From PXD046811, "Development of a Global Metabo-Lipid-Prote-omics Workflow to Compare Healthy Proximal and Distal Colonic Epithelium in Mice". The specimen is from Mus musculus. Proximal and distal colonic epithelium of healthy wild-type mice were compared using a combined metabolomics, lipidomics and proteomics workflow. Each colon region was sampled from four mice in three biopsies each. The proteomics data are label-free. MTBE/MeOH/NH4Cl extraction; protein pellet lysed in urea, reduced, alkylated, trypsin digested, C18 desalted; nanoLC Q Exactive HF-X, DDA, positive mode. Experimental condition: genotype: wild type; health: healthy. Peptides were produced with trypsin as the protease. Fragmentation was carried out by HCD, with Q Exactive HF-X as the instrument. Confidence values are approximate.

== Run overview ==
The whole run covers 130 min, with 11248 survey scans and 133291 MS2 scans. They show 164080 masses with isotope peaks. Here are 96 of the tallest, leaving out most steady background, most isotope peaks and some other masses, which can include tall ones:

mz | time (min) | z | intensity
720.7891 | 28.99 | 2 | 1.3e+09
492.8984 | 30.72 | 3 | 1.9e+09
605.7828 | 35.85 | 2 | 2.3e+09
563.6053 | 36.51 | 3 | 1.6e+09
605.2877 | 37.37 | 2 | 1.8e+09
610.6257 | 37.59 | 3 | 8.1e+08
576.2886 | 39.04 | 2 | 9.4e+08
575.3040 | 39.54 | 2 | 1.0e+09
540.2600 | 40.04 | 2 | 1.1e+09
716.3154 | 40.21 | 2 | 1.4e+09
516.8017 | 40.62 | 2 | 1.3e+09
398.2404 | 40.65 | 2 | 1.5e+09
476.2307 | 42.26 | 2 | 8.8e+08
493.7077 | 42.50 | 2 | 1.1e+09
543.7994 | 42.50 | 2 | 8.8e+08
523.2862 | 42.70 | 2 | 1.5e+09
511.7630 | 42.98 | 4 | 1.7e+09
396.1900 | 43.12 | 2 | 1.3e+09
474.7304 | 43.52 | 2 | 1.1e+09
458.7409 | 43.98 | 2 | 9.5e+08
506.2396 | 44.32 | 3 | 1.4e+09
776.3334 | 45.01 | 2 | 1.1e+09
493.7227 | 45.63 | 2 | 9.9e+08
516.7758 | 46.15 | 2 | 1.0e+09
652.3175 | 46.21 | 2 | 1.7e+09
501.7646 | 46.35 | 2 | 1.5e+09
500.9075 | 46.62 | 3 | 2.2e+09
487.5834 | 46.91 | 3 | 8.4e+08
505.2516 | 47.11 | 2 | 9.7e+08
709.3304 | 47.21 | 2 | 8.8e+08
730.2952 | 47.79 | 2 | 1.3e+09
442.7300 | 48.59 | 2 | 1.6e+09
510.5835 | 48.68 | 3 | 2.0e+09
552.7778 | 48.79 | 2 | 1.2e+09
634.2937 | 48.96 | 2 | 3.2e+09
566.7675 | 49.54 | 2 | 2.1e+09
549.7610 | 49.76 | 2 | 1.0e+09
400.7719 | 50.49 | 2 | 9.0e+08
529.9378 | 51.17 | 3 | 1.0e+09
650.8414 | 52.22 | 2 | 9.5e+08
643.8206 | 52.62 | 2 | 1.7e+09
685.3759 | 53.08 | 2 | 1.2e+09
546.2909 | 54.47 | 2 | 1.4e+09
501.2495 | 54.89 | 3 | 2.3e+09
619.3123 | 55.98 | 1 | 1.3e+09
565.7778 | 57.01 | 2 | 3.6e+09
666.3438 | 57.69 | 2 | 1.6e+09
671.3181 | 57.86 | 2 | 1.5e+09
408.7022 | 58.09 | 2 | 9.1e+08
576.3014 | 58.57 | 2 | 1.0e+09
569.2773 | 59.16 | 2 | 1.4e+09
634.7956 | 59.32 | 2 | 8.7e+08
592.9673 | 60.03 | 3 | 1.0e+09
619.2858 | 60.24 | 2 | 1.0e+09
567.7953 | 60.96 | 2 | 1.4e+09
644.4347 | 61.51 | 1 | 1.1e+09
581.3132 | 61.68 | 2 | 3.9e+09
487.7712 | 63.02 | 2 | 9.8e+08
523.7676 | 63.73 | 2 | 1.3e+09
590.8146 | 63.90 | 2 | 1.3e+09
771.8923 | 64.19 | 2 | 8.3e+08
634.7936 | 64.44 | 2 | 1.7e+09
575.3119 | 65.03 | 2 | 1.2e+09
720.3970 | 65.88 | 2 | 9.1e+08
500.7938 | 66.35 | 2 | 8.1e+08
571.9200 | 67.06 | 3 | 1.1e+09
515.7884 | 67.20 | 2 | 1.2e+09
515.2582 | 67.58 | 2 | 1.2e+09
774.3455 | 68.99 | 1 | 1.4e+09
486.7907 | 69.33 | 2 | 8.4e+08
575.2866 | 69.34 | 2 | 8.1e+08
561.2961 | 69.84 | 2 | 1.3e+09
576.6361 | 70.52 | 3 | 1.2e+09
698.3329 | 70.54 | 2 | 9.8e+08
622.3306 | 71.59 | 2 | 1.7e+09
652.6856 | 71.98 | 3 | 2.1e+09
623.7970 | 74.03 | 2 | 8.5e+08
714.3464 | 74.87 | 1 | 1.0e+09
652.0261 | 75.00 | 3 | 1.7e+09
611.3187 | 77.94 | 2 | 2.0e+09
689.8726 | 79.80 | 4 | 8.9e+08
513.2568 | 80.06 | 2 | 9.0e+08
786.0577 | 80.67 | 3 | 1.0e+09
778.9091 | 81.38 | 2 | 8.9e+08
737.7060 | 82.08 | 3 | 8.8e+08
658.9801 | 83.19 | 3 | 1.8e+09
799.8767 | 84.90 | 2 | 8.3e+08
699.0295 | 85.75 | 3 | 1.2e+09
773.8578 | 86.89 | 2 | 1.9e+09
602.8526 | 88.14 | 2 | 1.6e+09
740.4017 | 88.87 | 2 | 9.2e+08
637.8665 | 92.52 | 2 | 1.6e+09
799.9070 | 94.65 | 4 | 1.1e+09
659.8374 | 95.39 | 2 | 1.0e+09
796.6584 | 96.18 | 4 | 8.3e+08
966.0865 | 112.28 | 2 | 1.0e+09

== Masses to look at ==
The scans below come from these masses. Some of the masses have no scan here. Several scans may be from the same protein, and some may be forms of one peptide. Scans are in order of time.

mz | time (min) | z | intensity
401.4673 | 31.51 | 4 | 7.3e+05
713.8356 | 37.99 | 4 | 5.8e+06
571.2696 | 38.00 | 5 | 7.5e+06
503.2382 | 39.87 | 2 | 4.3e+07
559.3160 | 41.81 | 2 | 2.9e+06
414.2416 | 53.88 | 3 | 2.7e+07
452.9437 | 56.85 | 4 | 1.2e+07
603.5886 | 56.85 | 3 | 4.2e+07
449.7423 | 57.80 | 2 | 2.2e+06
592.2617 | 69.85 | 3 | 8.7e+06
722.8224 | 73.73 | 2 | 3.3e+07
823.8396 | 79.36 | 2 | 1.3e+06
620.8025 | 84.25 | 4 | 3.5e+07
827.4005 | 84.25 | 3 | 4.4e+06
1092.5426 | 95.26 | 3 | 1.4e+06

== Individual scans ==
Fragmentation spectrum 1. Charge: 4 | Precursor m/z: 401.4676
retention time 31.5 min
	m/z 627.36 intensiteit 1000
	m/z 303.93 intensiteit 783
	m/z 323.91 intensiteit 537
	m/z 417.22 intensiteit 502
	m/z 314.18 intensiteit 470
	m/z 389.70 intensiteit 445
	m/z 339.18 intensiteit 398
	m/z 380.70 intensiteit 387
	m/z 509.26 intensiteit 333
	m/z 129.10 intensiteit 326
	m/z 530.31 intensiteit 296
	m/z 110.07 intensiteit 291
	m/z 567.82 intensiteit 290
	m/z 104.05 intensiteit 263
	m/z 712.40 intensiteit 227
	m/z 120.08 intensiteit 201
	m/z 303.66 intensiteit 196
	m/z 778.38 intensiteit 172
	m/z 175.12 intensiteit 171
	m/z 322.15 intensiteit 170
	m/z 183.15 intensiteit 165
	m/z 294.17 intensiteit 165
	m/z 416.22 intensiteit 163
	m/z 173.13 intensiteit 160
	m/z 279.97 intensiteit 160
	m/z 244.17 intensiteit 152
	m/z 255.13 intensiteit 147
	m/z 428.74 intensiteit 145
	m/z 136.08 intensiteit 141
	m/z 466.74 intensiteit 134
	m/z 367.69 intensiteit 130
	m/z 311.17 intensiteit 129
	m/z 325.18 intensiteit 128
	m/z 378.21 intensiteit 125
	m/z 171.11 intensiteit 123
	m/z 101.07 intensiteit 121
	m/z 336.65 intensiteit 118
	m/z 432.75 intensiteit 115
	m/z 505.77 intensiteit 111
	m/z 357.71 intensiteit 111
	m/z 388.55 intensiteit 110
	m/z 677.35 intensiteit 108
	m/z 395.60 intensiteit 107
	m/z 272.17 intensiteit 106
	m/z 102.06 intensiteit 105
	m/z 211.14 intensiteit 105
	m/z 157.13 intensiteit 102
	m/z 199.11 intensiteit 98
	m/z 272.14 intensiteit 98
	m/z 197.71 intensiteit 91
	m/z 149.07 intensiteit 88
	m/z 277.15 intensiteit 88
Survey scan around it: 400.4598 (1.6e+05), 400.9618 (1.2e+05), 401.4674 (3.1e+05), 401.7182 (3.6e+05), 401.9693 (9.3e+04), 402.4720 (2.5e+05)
Best match: RHSQPATPTPLQNR (99%)
Fragment matches: 627.36 y(5), 417.22 y(3), 314.18 y(5)²⁺, 389.70 b(7)²⁺, 339.18 b(6)²⁺, 380.70 b(7)-H2O²⁺, 509.26 b(4), 530.31 y(4), 110.07 imm(H), 303.66 b(5)²⁺, 175.12 y(1), 183.15 internal PL-CO, 294.17 b(2), 255.13 b(4)²⁺, 171.11 internal TP-CO, 101.07 imm(Q), 677.35 b(6), 211.14 internal PL, 199.11 internal TP, 272.14 y(2)-NH3

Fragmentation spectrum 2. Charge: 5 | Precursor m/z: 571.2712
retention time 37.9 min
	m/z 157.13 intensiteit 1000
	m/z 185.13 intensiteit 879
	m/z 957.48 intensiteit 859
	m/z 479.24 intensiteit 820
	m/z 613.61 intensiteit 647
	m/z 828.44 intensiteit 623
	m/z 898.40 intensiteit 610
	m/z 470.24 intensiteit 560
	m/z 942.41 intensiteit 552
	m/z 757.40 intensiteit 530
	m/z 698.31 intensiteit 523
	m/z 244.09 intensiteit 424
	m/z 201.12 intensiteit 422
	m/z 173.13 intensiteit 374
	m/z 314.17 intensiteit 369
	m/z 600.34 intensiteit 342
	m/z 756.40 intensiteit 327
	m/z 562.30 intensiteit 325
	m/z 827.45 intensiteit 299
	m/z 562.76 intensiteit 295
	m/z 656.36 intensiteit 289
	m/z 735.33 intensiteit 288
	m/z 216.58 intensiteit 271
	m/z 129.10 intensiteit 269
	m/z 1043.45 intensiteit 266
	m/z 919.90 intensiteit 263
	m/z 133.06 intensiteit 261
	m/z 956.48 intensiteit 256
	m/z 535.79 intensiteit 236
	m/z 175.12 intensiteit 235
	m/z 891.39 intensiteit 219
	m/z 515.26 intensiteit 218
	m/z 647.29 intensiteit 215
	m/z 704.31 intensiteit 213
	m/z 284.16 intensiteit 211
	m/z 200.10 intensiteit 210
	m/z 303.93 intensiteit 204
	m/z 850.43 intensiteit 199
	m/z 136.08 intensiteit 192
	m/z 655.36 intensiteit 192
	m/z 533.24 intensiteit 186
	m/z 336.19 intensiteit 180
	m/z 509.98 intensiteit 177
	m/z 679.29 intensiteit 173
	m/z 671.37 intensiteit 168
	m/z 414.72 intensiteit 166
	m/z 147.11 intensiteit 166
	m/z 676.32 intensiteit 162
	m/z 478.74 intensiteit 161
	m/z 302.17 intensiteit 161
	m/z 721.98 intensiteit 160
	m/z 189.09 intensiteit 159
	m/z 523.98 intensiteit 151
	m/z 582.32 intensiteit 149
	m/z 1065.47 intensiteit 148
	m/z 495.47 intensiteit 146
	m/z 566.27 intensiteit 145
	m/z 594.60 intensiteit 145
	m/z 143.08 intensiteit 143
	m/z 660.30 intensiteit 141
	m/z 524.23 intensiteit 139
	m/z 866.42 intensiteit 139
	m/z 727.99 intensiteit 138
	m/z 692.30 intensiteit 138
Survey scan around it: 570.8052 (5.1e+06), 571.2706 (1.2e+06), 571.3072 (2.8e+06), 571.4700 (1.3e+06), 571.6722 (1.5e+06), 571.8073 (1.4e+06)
Best match: TSIVQAAAGGGTGGGSNN(+0.98)GKTPVC(+57.02)HQC(+57.02)HK (75%); else TSIVQAAAGGGTGGGSN(+0.98)NGKTPVC(+57.02)HQC(+57.02)HK (10%); else something else (15%)
Fragment matches (first sequence): 613.61 y(17)³⁺, 600.34 b(6), 129.10 y(1)-H2O, 919.90 y(17)²⁺, 891.39 y(16)²⁺, 647.29 y(18)³⁺, 704.31 y(21)³⁺, 284.16 b(3)-H2O, 533.24 y(8)²⁺, 671.37 b(7), 147.11 y(1), 676.32 y(11)²⁺, 302.17 b(3), 189.09 b(2), 582.32 b(6)-H2O, 1065.47 y(8), 594.60 y(16)³⁺, 727.99 y(22)³⁺

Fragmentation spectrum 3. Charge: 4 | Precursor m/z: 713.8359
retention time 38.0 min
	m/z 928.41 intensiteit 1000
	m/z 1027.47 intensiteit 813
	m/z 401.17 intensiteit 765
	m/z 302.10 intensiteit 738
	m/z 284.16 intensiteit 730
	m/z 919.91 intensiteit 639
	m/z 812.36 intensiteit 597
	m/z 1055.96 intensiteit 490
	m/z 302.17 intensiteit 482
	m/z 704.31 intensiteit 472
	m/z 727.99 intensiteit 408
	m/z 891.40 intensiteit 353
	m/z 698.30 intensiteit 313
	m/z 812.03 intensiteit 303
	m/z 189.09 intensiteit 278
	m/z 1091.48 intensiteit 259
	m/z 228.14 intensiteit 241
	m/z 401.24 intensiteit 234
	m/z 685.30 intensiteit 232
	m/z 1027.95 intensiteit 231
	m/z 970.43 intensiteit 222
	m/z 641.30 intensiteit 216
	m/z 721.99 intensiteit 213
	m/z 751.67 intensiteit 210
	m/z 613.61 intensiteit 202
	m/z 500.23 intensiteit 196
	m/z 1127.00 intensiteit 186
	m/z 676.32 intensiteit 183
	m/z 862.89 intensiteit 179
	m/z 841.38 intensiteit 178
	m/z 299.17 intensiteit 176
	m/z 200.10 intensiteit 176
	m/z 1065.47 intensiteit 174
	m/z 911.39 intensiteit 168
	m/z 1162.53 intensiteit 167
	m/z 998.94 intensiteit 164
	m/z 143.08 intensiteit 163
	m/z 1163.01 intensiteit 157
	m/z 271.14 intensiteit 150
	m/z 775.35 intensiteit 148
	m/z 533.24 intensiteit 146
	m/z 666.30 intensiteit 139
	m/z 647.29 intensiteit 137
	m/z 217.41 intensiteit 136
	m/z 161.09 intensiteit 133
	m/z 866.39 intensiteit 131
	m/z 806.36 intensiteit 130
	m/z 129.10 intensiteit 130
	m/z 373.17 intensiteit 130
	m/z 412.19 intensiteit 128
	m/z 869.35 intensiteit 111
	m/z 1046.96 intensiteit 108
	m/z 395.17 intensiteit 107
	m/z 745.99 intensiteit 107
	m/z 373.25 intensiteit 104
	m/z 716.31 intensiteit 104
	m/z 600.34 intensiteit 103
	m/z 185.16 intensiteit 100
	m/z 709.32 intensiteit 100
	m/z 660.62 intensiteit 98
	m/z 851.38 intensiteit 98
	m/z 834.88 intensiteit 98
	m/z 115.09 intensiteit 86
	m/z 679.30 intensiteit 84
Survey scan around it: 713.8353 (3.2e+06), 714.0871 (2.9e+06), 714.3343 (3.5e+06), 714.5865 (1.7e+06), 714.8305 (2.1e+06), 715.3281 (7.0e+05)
Best match: TSIVQAAAGGGTGGGSNN(+0.98)GKTPVC(+57.02)HQC(+57.02)HK (85%); else TSIVQAAAGGGTGGGSN(+0.98)NGKTPVC(+57.02)HQC(+57.02)HK (10%)
Fragment matches (first sequence): 284.16 b(3)-H2O, 919.91 y(17)²⁺, 1055.96 y(21)²⁺, 302.17 b(3), 704.31 y(21)³⁺, 727.99 y(22)³⁺, 891.40 y(16)²⁺, 189.09 b(2), 1091.48 y(22)²⁺, 228.14 internal VQ, 401.24 b(4), 685.30 y(20)³⁺, 970.43 y(18)²⁺, 751.67 y(23)³⁺, 613.61 y(17)³⁺, 1127.00 y(23)²⁺, 676.32 y(11)²⁺, 862.89 y(15)²⁺, 299.17 internal VQA, 200.10 internal QA, 1065.47 y(8), 911.39 y(17)-NH3²⁺, 1162.53 y(24)²⁺, 998.94 y(19)²⁺, 143.08 internal AA, 271.14 internal QAA, 775.35 y(24)³⁺, 533.24 y(8)²⁺, 666.30 y(19)³⁺, 647.29 y(18)³⁺, 161.09 a(2), 129.10 y(1)-H2O, 869.35 y(6), 1046.96 y(21)-H2O²⁺, 373.25 a(4), 600.34 b(6), 709.32 y(5), 115.09 internal AA-CO

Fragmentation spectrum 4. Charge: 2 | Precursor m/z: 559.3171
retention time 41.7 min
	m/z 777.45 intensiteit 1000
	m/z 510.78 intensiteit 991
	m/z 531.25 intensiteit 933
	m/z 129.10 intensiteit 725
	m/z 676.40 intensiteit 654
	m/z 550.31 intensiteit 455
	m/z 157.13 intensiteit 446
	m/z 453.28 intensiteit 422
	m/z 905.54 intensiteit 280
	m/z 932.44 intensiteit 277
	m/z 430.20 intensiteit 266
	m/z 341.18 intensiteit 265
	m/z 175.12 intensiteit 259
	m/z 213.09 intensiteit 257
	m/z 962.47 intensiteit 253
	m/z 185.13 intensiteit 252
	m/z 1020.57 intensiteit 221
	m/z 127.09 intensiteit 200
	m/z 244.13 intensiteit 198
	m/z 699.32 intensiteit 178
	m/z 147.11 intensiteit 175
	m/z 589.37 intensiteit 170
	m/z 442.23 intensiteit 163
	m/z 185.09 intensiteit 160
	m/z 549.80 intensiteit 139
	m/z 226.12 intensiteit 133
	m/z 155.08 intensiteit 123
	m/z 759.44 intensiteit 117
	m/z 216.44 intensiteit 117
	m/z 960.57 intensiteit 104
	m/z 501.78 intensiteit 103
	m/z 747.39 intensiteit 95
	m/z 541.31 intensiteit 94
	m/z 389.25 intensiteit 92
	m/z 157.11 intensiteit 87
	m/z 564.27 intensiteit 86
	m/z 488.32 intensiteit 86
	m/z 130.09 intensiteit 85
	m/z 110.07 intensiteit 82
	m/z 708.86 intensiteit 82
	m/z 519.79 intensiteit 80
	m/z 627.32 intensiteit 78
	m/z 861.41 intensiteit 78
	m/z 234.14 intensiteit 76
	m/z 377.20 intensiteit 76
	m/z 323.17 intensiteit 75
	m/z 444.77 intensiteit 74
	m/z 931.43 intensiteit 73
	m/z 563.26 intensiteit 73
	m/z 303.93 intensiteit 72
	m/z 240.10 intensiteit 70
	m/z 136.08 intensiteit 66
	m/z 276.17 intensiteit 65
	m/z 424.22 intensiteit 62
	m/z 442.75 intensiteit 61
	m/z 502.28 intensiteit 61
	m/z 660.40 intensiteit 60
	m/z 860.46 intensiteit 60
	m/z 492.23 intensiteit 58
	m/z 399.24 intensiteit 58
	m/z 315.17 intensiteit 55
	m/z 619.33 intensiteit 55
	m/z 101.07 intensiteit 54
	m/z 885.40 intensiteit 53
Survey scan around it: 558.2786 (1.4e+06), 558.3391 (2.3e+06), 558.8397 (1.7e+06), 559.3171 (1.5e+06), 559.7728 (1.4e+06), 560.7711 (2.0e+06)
Best match: PDKTSTVLTR (99%)
Fragment matches: 777.45 y(7), 510.78 y(9)²⁺, 676.40 y(6), 550.31 p-H2O²⁺, 453.28 y(8)²⁺, 905.54 y(8), 341.18 b(3), 175.12 y(1), 213.09 b(2), 1020.57 y(9), 244.13 internal DK, 589.37 y(5), 442.23 b(4), 185.09 a(2), 759.44 y(7)-H2O, 501.78 y(9)-H2O²⁺, 389.25 y(3), 157.11 y(1)-H2O, 488.32 y(4), 323.17 b(3)-H2O, 444.77 y(8)-NH3²⁺, 276.17 y(2), 424.22 b(4)-H2O, 502.28 y(9)-NH3²⁺

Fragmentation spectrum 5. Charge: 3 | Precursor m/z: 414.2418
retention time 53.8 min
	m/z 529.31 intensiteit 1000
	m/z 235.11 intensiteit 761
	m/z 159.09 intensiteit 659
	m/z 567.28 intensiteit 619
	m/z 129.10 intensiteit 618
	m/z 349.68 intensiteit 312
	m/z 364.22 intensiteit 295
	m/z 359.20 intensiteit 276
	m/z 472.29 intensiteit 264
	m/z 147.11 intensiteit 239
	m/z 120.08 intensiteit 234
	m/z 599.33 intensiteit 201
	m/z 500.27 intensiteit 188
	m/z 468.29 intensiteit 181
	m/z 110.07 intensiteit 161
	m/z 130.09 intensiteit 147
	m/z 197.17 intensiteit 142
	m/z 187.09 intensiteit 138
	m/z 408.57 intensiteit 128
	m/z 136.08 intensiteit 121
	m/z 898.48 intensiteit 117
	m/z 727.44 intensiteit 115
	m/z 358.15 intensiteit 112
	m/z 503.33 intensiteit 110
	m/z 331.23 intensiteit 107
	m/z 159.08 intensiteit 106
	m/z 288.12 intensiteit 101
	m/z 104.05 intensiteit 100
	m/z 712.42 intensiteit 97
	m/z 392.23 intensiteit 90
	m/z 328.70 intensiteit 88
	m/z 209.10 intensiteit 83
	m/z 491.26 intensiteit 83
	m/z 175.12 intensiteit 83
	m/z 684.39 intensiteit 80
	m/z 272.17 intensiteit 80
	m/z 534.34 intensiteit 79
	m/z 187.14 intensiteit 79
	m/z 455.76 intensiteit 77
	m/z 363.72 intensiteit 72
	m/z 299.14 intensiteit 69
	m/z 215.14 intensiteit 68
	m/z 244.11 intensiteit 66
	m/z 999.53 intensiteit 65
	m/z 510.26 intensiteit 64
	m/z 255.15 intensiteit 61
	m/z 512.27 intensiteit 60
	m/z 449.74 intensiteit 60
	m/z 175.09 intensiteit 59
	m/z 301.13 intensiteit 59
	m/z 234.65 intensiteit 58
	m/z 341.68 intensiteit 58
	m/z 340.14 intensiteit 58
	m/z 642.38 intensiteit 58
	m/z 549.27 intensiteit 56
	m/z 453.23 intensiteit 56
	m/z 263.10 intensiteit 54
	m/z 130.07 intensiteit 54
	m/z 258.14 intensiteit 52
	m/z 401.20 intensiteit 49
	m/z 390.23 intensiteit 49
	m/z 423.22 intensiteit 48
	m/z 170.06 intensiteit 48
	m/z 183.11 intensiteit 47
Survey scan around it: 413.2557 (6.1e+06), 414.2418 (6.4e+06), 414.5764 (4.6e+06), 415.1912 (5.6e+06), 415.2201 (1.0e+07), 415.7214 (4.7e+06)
Best match: KITGEIMHALK (99%)
Fragment matches: 129.10 y(1)-H2O, 147.11 y(1), 599.33 y(5), 500.27 y(9)²⁺, 468.29 y(4), 110.07 imm(H), 130.09 y(1)-NH3, 408.57 p-NH3³⁺, 898.48 y(8), 331.23 y(3), 288.12 internal TGE, 104.05 imm(M), 712.42 y(6), 491.26 b(9)²⁺, 999.53 y(9), 512.27 b(5)-NH3, 449.74 y(8)²⁺, 234.65 y(4)²⁺, 340.14 internal MHA, 642.38 b(6), 453.23 internal IMHA, 401.20 internal ITGE
Probably mixed in: GGWGISPR, 2+, precursor 415.22. Ions: 175.12 y(1), 272.17 y(2), 301.13 b(3), 358.15 b(4), 359.20 y(3), 472.29 y(4), 529.31 y(5)

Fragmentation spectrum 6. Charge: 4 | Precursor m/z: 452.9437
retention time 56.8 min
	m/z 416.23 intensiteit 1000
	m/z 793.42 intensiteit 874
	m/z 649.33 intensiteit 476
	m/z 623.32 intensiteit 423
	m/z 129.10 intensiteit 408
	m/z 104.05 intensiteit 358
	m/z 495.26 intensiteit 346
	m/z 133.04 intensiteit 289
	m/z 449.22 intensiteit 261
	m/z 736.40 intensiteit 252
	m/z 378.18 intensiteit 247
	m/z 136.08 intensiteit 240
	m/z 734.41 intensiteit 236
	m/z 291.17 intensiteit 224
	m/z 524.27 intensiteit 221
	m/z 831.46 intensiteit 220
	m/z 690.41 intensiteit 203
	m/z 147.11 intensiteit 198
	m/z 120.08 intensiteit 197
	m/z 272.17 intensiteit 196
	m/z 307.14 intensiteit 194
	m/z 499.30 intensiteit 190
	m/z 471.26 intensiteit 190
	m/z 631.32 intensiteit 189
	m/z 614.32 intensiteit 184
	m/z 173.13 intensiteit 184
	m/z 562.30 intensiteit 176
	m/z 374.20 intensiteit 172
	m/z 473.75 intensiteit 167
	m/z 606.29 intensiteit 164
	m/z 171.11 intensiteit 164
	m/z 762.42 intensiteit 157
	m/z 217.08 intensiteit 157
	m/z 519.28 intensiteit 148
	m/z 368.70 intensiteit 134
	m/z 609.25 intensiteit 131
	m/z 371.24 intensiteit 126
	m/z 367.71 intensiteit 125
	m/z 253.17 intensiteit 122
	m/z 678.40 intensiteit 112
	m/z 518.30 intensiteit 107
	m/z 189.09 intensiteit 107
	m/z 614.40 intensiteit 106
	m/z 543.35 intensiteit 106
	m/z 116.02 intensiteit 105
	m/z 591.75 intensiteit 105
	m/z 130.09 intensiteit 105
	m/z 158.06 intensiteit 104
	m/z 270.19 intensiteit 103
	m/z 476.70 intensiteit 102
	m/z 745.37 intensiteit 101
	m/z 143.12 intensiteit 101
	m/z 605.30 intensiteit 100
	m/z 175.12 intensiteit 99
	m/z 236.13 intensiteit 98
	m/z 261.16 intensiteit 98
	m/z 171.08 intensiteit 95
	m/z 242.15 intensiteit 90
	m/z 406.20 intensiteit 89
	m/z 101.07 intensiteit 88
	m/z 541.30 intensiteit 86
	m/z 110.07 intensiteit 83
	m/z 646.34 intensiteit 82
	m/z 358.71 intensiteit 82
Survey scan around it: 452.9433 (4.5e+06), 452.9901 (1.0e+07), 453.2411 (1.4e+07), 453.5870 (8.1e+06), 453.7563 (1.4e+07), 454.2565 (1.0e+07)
Best match: MTWHVHC(+57.02)FTC(+57.02)AAC(+57.02)K (90%)
Fragment matches: 129.10 y(1)-H2O, 104.05 imm(M), 133.04 imm(C(cam)), 449.22 y(4), 378.18 y(3), 147.11 y(1), 120.08 imm(F), 307.14 y(2), 609.25 y(5), 591.75 b(9)-H2O²⁺, 130.09 y(1)-NH3, 476.70 b(7)²⁺, 110.07 imm(H)
Probably mixed in: LGIQSFNK, 2+, precursor 453.76. Ions: 171.11 b(2), 261.16 y(2), 495.26 y(4), 623.32 y(5), 736.40 y(6), 793.42 y(7)

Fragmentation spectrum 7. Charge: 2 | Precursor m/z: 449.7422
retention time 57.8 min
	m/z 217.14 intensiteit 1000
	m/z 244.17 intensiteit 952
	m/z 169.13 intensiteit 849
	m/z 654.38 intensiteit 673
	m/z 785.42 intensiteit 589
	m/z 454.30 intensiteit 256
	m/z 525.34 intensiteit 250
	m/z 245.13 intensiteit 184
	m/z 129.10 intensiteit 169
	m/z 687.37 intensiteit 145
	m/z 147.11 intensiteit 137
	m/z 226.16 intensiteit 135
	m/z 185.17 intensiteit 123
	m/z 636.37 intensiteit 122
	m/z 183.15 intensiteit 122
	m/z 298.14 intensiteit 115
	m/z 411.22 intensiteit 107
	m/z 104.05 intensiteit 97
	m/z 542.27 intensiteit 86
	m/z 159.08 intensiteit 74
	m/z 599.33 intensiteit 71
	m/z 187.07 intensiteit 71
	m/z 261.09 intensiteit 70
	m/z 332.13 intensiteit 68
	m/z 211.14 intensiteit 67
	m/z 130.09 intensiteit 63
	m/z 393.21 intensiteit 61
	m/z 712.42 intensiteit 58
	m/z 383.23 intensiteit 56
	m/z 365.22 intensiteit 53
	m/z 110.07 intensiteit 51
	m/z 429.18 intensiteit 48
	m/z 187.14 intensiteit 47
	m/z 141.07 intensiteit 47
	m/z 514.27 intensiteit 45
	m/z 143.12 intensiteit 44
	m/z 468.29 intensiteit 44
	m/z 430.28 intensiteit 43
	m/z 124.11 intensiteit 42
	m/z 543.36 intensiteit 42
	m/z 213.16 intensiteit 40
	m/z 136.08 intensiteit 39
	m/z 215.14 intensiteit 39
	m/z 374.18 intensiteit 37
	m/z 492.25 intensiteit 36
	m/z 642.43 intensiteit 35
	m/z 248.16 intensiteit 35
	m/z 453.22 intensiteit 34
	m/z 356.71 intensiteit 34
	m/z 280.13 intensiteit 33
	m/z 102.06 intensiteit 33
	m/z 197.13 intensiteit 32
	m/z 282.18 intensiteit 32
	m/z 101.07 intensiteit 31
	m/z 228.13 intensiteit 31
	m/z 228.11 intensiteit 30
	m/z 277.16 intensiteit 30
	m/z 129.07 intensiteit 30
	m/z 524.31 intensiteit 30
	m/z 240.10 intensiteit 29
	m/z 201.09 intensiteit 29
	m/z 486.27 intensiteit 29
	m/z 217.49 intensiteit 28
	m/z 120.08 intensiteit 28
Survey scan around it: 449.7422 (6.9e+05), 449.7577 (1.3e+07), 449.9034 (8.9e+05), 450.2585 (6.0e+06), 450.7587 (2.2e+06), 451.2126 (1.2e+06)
Compared with scan 5, this peptide measures about 342.23 Da lighter. Shared peaks include scan 5's y(1), y(4), y(5) and y(6).
Best match: GEIMHALK (60%); else something else (40%)
Fragment matches: 129.10 y(1)-H2O, 147.11 y(1), 104.05 imm(M), 159.08 a(2), 599.33 y(5), 187.07 b(2), 130.09 y(1)-NH3, 712.42 y(6), 110.07 imm(H), 468.29 y(4), 356.71 y(6)²⁺, 102.06 imm(E)

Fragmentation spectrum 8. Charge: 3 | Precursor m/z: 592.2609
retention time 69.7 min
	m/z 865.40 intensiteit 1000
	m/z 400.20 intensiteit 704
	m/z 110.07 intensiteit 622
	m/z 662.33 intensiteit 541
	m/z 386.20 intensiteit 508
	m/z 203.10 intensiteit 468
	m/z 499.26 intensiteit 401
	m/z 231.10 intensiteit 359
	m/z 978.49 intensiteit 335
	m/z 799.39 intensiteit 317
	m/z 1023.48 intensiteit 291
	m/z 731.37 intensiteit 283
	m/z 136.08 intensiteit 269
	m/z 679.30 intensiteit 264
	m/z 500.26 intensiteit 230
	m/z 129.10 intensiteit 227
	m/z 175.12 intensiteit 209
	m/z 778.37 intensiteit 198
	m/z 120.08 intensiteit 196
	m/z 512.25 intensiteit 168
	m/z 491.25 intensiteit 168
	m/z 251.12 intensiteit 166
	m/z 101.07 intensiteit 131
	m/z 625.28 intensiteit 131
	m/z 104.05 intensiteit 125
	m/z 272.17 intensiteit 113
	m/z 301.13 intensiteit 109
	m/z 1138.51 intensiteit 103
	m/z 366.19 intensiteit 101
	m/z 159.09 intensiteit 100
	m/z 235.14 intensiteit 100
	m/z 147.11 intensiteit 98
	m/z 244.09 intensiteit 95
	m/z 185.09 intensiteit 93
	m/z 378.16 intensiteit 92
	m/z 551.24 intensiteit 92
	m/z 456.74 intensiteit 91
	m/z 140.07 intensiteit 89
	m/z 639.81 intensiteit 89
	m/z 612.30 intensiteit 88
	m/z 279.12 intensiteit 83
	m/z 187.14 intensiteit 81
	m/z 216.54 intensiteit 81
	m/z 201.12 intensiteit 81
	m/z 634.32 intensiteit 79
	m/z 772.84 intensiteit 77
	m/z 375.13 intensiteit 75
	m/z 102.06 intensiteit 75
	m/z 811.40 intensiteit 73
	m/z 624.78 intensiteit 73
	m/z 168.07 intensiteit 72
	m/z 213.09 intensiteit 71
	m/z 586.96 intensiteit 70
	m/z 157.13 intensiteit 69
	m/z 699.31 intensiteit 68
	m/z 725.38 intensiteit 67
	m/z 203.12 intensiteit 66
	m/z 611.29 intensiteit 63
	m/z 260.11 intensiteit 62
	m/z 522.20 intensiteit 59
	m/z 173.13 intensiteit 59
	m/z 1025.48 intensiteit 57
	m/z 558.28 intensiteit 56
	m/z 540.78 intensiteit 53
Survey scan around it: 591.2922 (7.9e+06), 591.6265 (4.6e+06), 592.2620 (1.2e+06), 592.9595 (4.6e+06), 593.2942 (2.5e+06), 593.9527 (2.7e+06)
Best match: TEFMQDPDEEFMKK (90%)
Fragment matches: 203.10 a(2), 231.10 b(2), 1023.48 y(8), 129.10 y(1)-H2O, 120.08 imm(F), 512.25 y(8)²⁺, 101.07 imm(Q), 625.28 y(10)-NH3²⁺, 104.05 imm(M), 1138.51 y(9), 147.11 y(1), 378.16 b(3), 772.84 y(12)²⁺, 375.13 internal MQD, 102.06 imm(E), 811.40 y(6), 624.78 y(10)-H2O²⁺, 213.09 b(2)-H2O, 699.31 y(11)²⁺, 522.20 internal FMQD

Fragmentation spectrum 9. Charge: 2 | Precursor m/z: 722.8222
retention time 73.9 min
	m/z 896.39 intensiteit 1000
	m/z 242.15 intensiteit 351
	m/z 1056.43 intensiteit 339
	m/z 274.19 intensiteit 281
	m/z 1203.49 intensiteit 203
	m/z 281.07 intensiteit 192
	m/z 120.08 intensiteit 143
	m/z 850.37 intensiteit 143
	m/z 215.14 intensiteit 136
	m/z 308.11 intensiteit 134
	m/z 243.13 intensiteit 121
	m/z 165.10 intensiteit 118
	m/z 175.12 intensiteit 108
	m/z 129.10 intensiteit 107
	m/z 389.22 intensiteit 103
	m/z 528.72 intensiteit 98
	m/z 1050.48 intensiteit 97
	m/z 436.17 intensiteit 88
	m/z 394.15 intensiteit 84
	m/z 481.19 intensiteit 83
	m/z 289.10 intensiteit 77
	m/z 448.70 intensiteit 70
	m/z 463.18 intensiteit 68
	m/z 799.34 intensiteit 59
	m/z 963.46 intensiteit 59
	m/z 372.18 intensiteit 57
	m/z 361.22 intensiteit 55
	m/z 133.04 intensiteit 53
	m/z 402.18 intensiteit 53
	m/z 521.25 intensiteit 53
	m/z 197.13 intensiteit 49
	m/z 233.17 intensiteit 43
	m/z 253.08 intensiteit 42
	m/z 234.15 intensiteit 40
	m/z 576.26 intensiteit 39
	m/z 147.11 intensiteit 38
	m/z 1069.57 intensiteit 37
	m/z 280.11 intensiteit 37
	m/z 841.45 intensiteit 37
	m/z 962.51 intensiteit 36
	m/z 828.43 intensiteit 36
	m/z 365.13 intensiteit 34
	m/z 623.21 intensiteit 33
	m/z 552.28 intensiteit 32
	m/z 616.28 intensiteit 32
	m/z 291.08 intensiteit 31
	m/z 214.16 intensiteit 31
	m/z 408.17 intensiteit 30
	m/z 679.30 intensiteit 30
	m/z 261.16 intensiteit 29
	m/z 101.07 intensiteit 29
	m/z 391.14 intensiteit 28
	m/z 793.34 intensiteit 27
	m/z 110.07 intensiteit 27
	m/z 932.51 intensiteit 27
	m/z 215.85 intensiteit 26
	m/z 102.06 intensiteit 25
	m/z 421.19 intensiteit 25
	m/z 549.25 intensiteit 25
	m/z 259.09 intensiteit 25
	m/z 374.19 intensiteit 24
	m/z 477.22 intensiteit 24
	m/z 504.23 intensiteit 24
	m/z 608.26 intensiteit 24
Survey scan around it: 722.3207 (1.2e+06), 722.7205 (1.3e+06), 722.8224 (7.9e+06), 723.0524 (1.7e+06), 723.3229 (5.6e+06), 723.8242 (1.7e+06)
Best match: GAIFC(+57.02)PSC(+57.02)YDVR (99%)
Fragment matches: 896.39 y(7), 242.15 b(3), 1056.43 b(9), 274.19 y(2), 1203.49 y(9), 120.08 imm(F), 308.11 internal FC(+57.02), 175.12 y(1), 389.22 b(4), 528.72 y(8)²⁺, 448.70 y(7)²⁺, 799.34 y(6), 361.22 a(4), 133.04 imm(C(cam)), 521.25 a(5), 233.17 internal IF-CO, 280.11 internal FC(+57.02)-CO, 623.21 internal PSC(+57.02)YD, 552.28 y(4), 214.16 a(3), 261.16 internal IF, 101.07 a(2), 421.19 internal IFC(+57.02), 549.25 b(5)

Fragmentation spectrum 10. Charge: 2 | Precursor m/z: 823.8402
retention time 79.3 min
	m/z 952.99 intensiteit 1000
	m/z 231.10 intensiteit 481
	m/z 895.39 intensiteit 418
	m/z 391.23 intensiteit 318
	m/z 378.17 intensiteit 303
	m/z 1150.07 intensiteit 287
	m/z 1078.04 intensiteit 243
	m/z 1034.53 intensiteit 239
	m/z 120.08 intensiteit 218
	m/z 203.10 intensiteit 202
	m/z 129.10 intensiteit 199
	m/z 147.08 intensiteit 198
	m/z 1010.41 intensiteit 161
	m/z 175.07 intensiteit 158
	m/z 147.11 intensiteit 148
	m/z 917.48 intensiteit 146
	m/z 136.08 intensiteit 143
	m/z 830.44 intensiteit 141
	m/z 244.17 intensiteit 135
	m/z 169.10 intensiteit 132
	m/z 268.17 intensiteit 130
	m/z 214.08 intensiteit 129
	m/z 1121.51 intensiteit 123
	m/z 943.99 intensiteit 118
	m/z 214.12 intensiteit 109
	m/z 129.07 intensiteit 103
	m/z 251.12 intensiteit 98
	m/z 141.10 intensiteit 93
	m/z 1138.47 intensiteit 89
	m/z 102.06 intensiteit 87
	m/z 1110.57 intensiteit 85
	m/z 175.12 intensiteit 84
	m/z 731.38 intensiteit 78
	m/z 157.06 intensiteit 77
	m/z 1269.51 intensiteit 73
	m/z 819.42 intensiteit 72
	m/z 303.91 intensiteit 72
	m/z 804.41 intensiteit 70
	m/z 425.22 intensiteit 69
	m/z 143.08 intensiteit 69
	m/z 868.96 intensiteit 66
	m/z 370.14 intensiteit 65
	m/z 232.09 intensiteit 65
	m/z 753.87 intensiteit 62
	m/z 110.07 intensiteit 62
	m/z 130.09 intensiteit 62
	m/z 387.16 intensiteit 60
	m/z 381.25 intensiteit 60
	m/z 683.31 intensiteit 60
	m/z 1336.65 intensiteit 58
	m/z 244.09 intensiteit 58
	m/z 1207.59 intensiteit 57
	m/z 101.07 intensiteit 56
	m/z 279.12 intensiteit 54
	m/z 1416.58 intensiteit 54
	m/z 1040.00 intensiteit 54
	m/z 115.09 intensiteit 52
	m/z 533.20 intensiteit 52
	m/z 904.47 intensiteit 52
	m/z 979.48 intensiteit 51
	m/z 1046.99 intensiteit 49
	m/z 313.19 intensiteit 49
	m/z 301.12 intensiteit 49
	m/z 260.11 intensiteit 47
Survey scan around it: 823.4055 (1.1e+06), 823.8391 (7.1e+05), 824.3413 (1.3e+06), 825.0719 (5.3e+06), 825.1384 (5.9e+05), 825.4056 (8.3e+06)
Relative to scan 8, the neutral mass is about 128.10 Da lighter. Shared peaks include scan 8's b(2), b(3) and y(1). Moved by the same mass: that scan's y(6) to 683.31 (y(5) here), y(8) to 895.39 (y(7) here), y(9) to 1010.41 (y(8) here).
Best match: TEFMQDPDEEFMK (99%)
Fragment matches: 231.10 b(2), 895.39 y(7), 378.17 b(3), 120.08 imm(F), 203.10 a(2), 129.10 y(1)-H2O, 1010.41 y(8), 147.11 y(1), 1138.47 y(9), 102.06 imm(E), 1269.51 y(10), 425.22 y(3), 130.09 y(1)-NH3, 683.31 y(5), 101.07 imm(Q), 1416.58 y(11)

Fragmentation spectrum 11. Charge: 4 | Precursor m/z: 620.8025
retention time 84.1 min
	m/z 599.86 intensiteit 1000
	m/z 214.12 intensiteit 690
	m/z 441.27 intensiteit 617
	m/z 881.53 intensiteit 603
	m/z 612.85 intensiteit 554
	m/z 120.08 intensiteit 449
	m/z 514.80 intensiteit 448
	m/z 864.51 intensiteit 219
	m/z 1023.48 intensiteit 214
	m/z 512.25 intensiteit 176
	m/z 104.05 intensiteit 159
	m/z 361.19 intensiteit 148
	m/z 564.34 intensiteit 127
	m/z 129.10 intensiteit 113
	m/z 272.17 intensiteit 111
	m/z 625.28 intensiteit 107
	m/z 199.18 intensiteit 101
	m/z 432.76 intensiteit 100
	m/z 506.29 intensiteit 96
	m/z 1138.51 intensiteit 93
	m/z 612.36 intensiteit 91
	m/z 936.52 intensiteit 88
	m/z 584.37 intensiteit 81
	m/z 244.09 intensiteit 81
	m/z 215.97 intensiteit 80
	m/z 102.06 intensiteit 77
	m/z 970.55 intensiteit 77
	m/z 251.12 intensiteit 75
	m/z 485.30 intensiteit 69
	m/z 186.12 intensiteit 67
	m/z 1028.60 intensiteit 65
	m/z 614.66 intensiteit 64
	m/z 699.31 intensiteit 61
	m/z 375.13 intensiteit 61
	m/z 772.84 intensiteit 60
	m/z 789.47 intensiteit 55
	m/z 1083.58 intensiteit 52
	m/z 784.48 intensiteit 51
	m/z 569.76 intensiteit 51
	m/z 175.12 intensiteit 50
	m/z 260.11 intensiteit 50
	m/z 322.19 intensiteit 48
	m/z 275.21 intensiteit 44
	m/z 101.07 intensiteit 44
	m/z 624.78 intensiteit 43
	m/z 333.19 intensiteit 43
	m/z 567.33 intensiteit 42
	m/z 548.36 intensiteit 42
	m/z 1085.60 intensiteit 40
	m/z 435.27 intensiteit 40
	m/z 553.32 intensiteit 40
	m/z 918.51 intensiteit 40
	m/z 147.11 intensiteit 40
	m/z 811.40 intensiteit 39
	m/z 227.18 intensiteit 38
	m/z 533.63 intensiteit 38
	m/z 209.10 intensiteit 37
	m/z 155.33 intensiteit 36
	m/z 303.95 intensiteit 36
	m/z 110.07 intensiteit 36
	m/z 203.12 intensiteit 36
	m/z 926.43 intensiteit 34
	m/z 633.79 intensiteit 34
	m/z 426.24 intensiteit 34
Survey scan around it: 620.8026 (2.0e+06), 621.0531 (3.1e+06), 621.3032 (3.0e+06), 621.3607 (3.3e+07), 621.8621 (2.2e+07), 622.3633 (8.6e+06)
Compared with scan 8, the neutral mass is about 705.42 Da heavier. Shared peaks include that scan's y(1), y(6), y(8), y(8)²⁺, y(9), y(11)²⁺ and y(12)²⁺. Shifted by that mass: scan 8's b(2) to 936.52 (b(9) here), b(3) to 1083.58 (b(10) here).
Best match: ILAHLTGTEFMQDPDEEFMKK (99%)
Fragment matches: 120.08 imm(F), 1023.48 y(8), 512.25 y(8)²⁺, 104.05 imm(M), 129.10 y(1)-H2O, 625.28 y(10)-NH3²⁺, 199.18 a(2), 1138.51 y(9), 936.52 b(9), 102.06 imm(E), 699.31 y(11)²⁺, 375.13 internal MQD, 772.84 y(12)²⁺, 789.47 b(8)-H2O, 1083.58 b(10), 569.76 y(9)²⁺, 322.19 internal LAH, 275.21 y(2), 101.07 imm(Q), 624.78 y(10)-H2O²⁺, 548.36 b(5), 435.27 b(4), 553.32 y(4), 918.51 b(9)-H2O, 147.11 y(1), 811.40 y(6), 227.18 b(2), 110.07 imm(H), 926.43 y(7), 633.79 y(10)²⁺

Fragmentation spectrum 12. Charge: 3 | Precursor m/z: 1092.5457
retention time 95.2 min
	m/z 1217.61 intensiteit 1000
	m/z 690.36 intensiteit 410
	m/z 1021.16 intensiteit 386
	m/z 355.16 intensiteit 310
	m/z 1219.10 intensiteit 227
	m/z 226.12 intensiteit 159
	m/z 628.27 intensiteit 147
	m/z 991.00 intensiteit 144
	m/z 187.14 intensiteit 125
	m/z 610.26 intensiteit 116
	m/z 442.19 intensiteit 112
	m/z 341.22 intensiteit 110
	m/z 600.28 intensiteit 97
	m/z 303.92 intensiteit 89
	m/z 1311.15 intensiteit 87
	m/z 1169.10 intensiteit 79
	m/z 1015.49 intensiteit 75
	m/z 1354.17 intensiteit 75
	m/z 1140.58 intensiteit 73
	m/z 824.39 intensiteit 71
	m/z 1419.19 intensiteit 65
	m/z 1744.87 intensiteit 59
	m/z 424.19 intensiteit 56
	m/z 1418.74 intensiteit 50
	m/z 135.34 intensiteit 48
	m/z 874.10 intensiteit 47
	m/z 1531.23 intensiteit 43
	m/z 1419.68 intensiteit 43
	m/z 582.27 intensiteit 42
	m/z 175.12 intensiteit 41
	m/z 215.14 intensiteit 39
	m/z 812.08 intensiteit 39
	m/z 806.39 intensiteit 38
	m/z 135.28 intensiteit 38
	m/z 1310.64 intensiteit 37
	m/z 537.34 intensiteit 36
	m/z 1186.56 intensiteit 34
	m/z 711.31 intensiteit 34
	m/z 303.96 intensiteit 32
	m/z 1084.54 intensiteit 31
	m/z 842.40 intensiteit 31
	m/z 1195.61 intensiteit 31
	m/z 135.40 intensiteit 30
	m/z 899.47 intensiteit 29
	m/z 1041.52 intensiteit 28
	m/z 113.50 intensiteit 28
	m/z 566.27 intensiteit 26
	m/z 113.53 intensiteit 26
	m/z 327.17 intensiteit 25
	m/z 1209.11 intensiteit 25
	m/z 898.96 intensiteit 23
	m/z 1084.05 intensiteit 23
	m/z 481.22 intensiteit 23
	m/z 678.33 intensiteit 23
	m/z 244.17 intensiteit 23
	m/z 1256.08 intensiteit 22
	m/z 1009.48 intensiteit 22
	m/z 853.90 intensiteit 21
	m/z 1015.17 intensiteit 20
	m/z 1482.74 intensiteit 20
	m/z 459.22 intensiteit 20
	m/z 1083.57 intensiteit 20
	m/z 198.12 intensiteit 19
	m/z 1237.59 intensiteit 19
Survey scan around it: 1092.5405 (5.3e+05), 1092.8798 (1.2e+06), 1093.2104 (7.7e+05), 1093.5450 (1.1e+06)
Best match: TIPQESWPGPTTPSPTSRPPWAVDPAFAER (90%)
Fragment matches: 1217.61 y(23)²⁺, 690.36 y(6), 1021.16 y(28)³⁺, 355.16 internal PQE, 226.12 internal PQ, 628.27 internal PQESW, 991.00 y(18)²⁺, 187.14 a(2), 442.19 internal PQES, 1311.15 y(24)²⁺ M+1, 1169.10 y(22)²⁺, 1354.17 y(25)²⁺, 1140.58 y(21)²⁺, 824.39 b(7)-H2O, 1531.23 y(28)²⁺, 175.12 y(1), 215.14 b(2), 1310.64 y(24)²⁺, 1186.56 b(22)²⁺, 842.40 b(7), 899.47 y(16)²⁺ M+1, 1041.52 y(19)²⁺, 1209.11 y(23)-NH3²⁺, 898.96 y(16)²⁺, 678.33 y(12)²⁺, 1482.74 y(27)²⁺, 198.12 internal PQ-CO

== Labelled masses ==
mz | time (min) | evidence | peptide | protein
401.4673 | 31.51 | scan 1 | RHSQPATPTPLQNR | Pdlim7
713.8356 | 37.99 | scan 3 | TSIVQAAAGGGTGGGSNN(+0.98)GKTPVC(+57.02)HQC(+57.02)HK (site uncertain) | Pdlim7
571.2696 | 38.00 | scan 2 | TSIVQAAAGGGTGGGSNN(+0.98)GKTPVC(+57.02)HQC(+57.02)HK (site uncertain) | Pdlim7
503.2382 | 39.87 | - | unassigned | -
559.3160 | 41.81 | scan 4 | PDKTSTVLTR | Pdlim7
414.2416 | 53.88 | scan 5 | KITGEIMHALK | Pdlim7
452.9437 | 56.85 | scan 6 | MTWHVHC(+57.02)FTC(+57.02)AAC(+57.02)K | Pdlim7
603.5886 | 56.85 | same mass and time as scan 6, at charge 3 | MTWHVHC(+57.02)FTC(+57.02)AAC(+57.02)K | Pdlim7
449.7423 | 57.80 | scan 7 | GEIMHALK (uncertain) | Pdlim7, if the peptide is right
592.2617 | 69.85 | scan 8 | TEFMQDPDEEFMKK | Pdlim7
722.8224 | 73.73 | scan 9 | GAIFC(+57.02)PSC(+57.02)YDVR | Pdlim7
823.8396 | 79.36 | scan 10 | TEFMQDPDEEFMK | Pdlim7
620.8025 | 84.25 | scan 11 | ILAHLTGTEFMQDPDEEFMKK | Pdlim7
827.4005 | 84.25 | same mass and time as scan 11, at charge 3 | ILAHLTGTEFMQDPDEEFMKK | Pdlim7
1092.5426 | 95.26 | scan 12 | TIPQESWPGPTTPSPTSRPPWAVDPAFAER | Pdlim7

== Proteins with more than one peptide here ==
- Scans 1, 2, 3, 4, 5, 6, 8, 9, 10, 11 and 12: 10 peptides of PDZ and LIM domain protein 7 (Pdlim7, Q3TJD7). These scans cover residues 169-189, 204-233, 236-287, 325-336 and 347-371 of its 457 residues. Scan 7 may belong here too.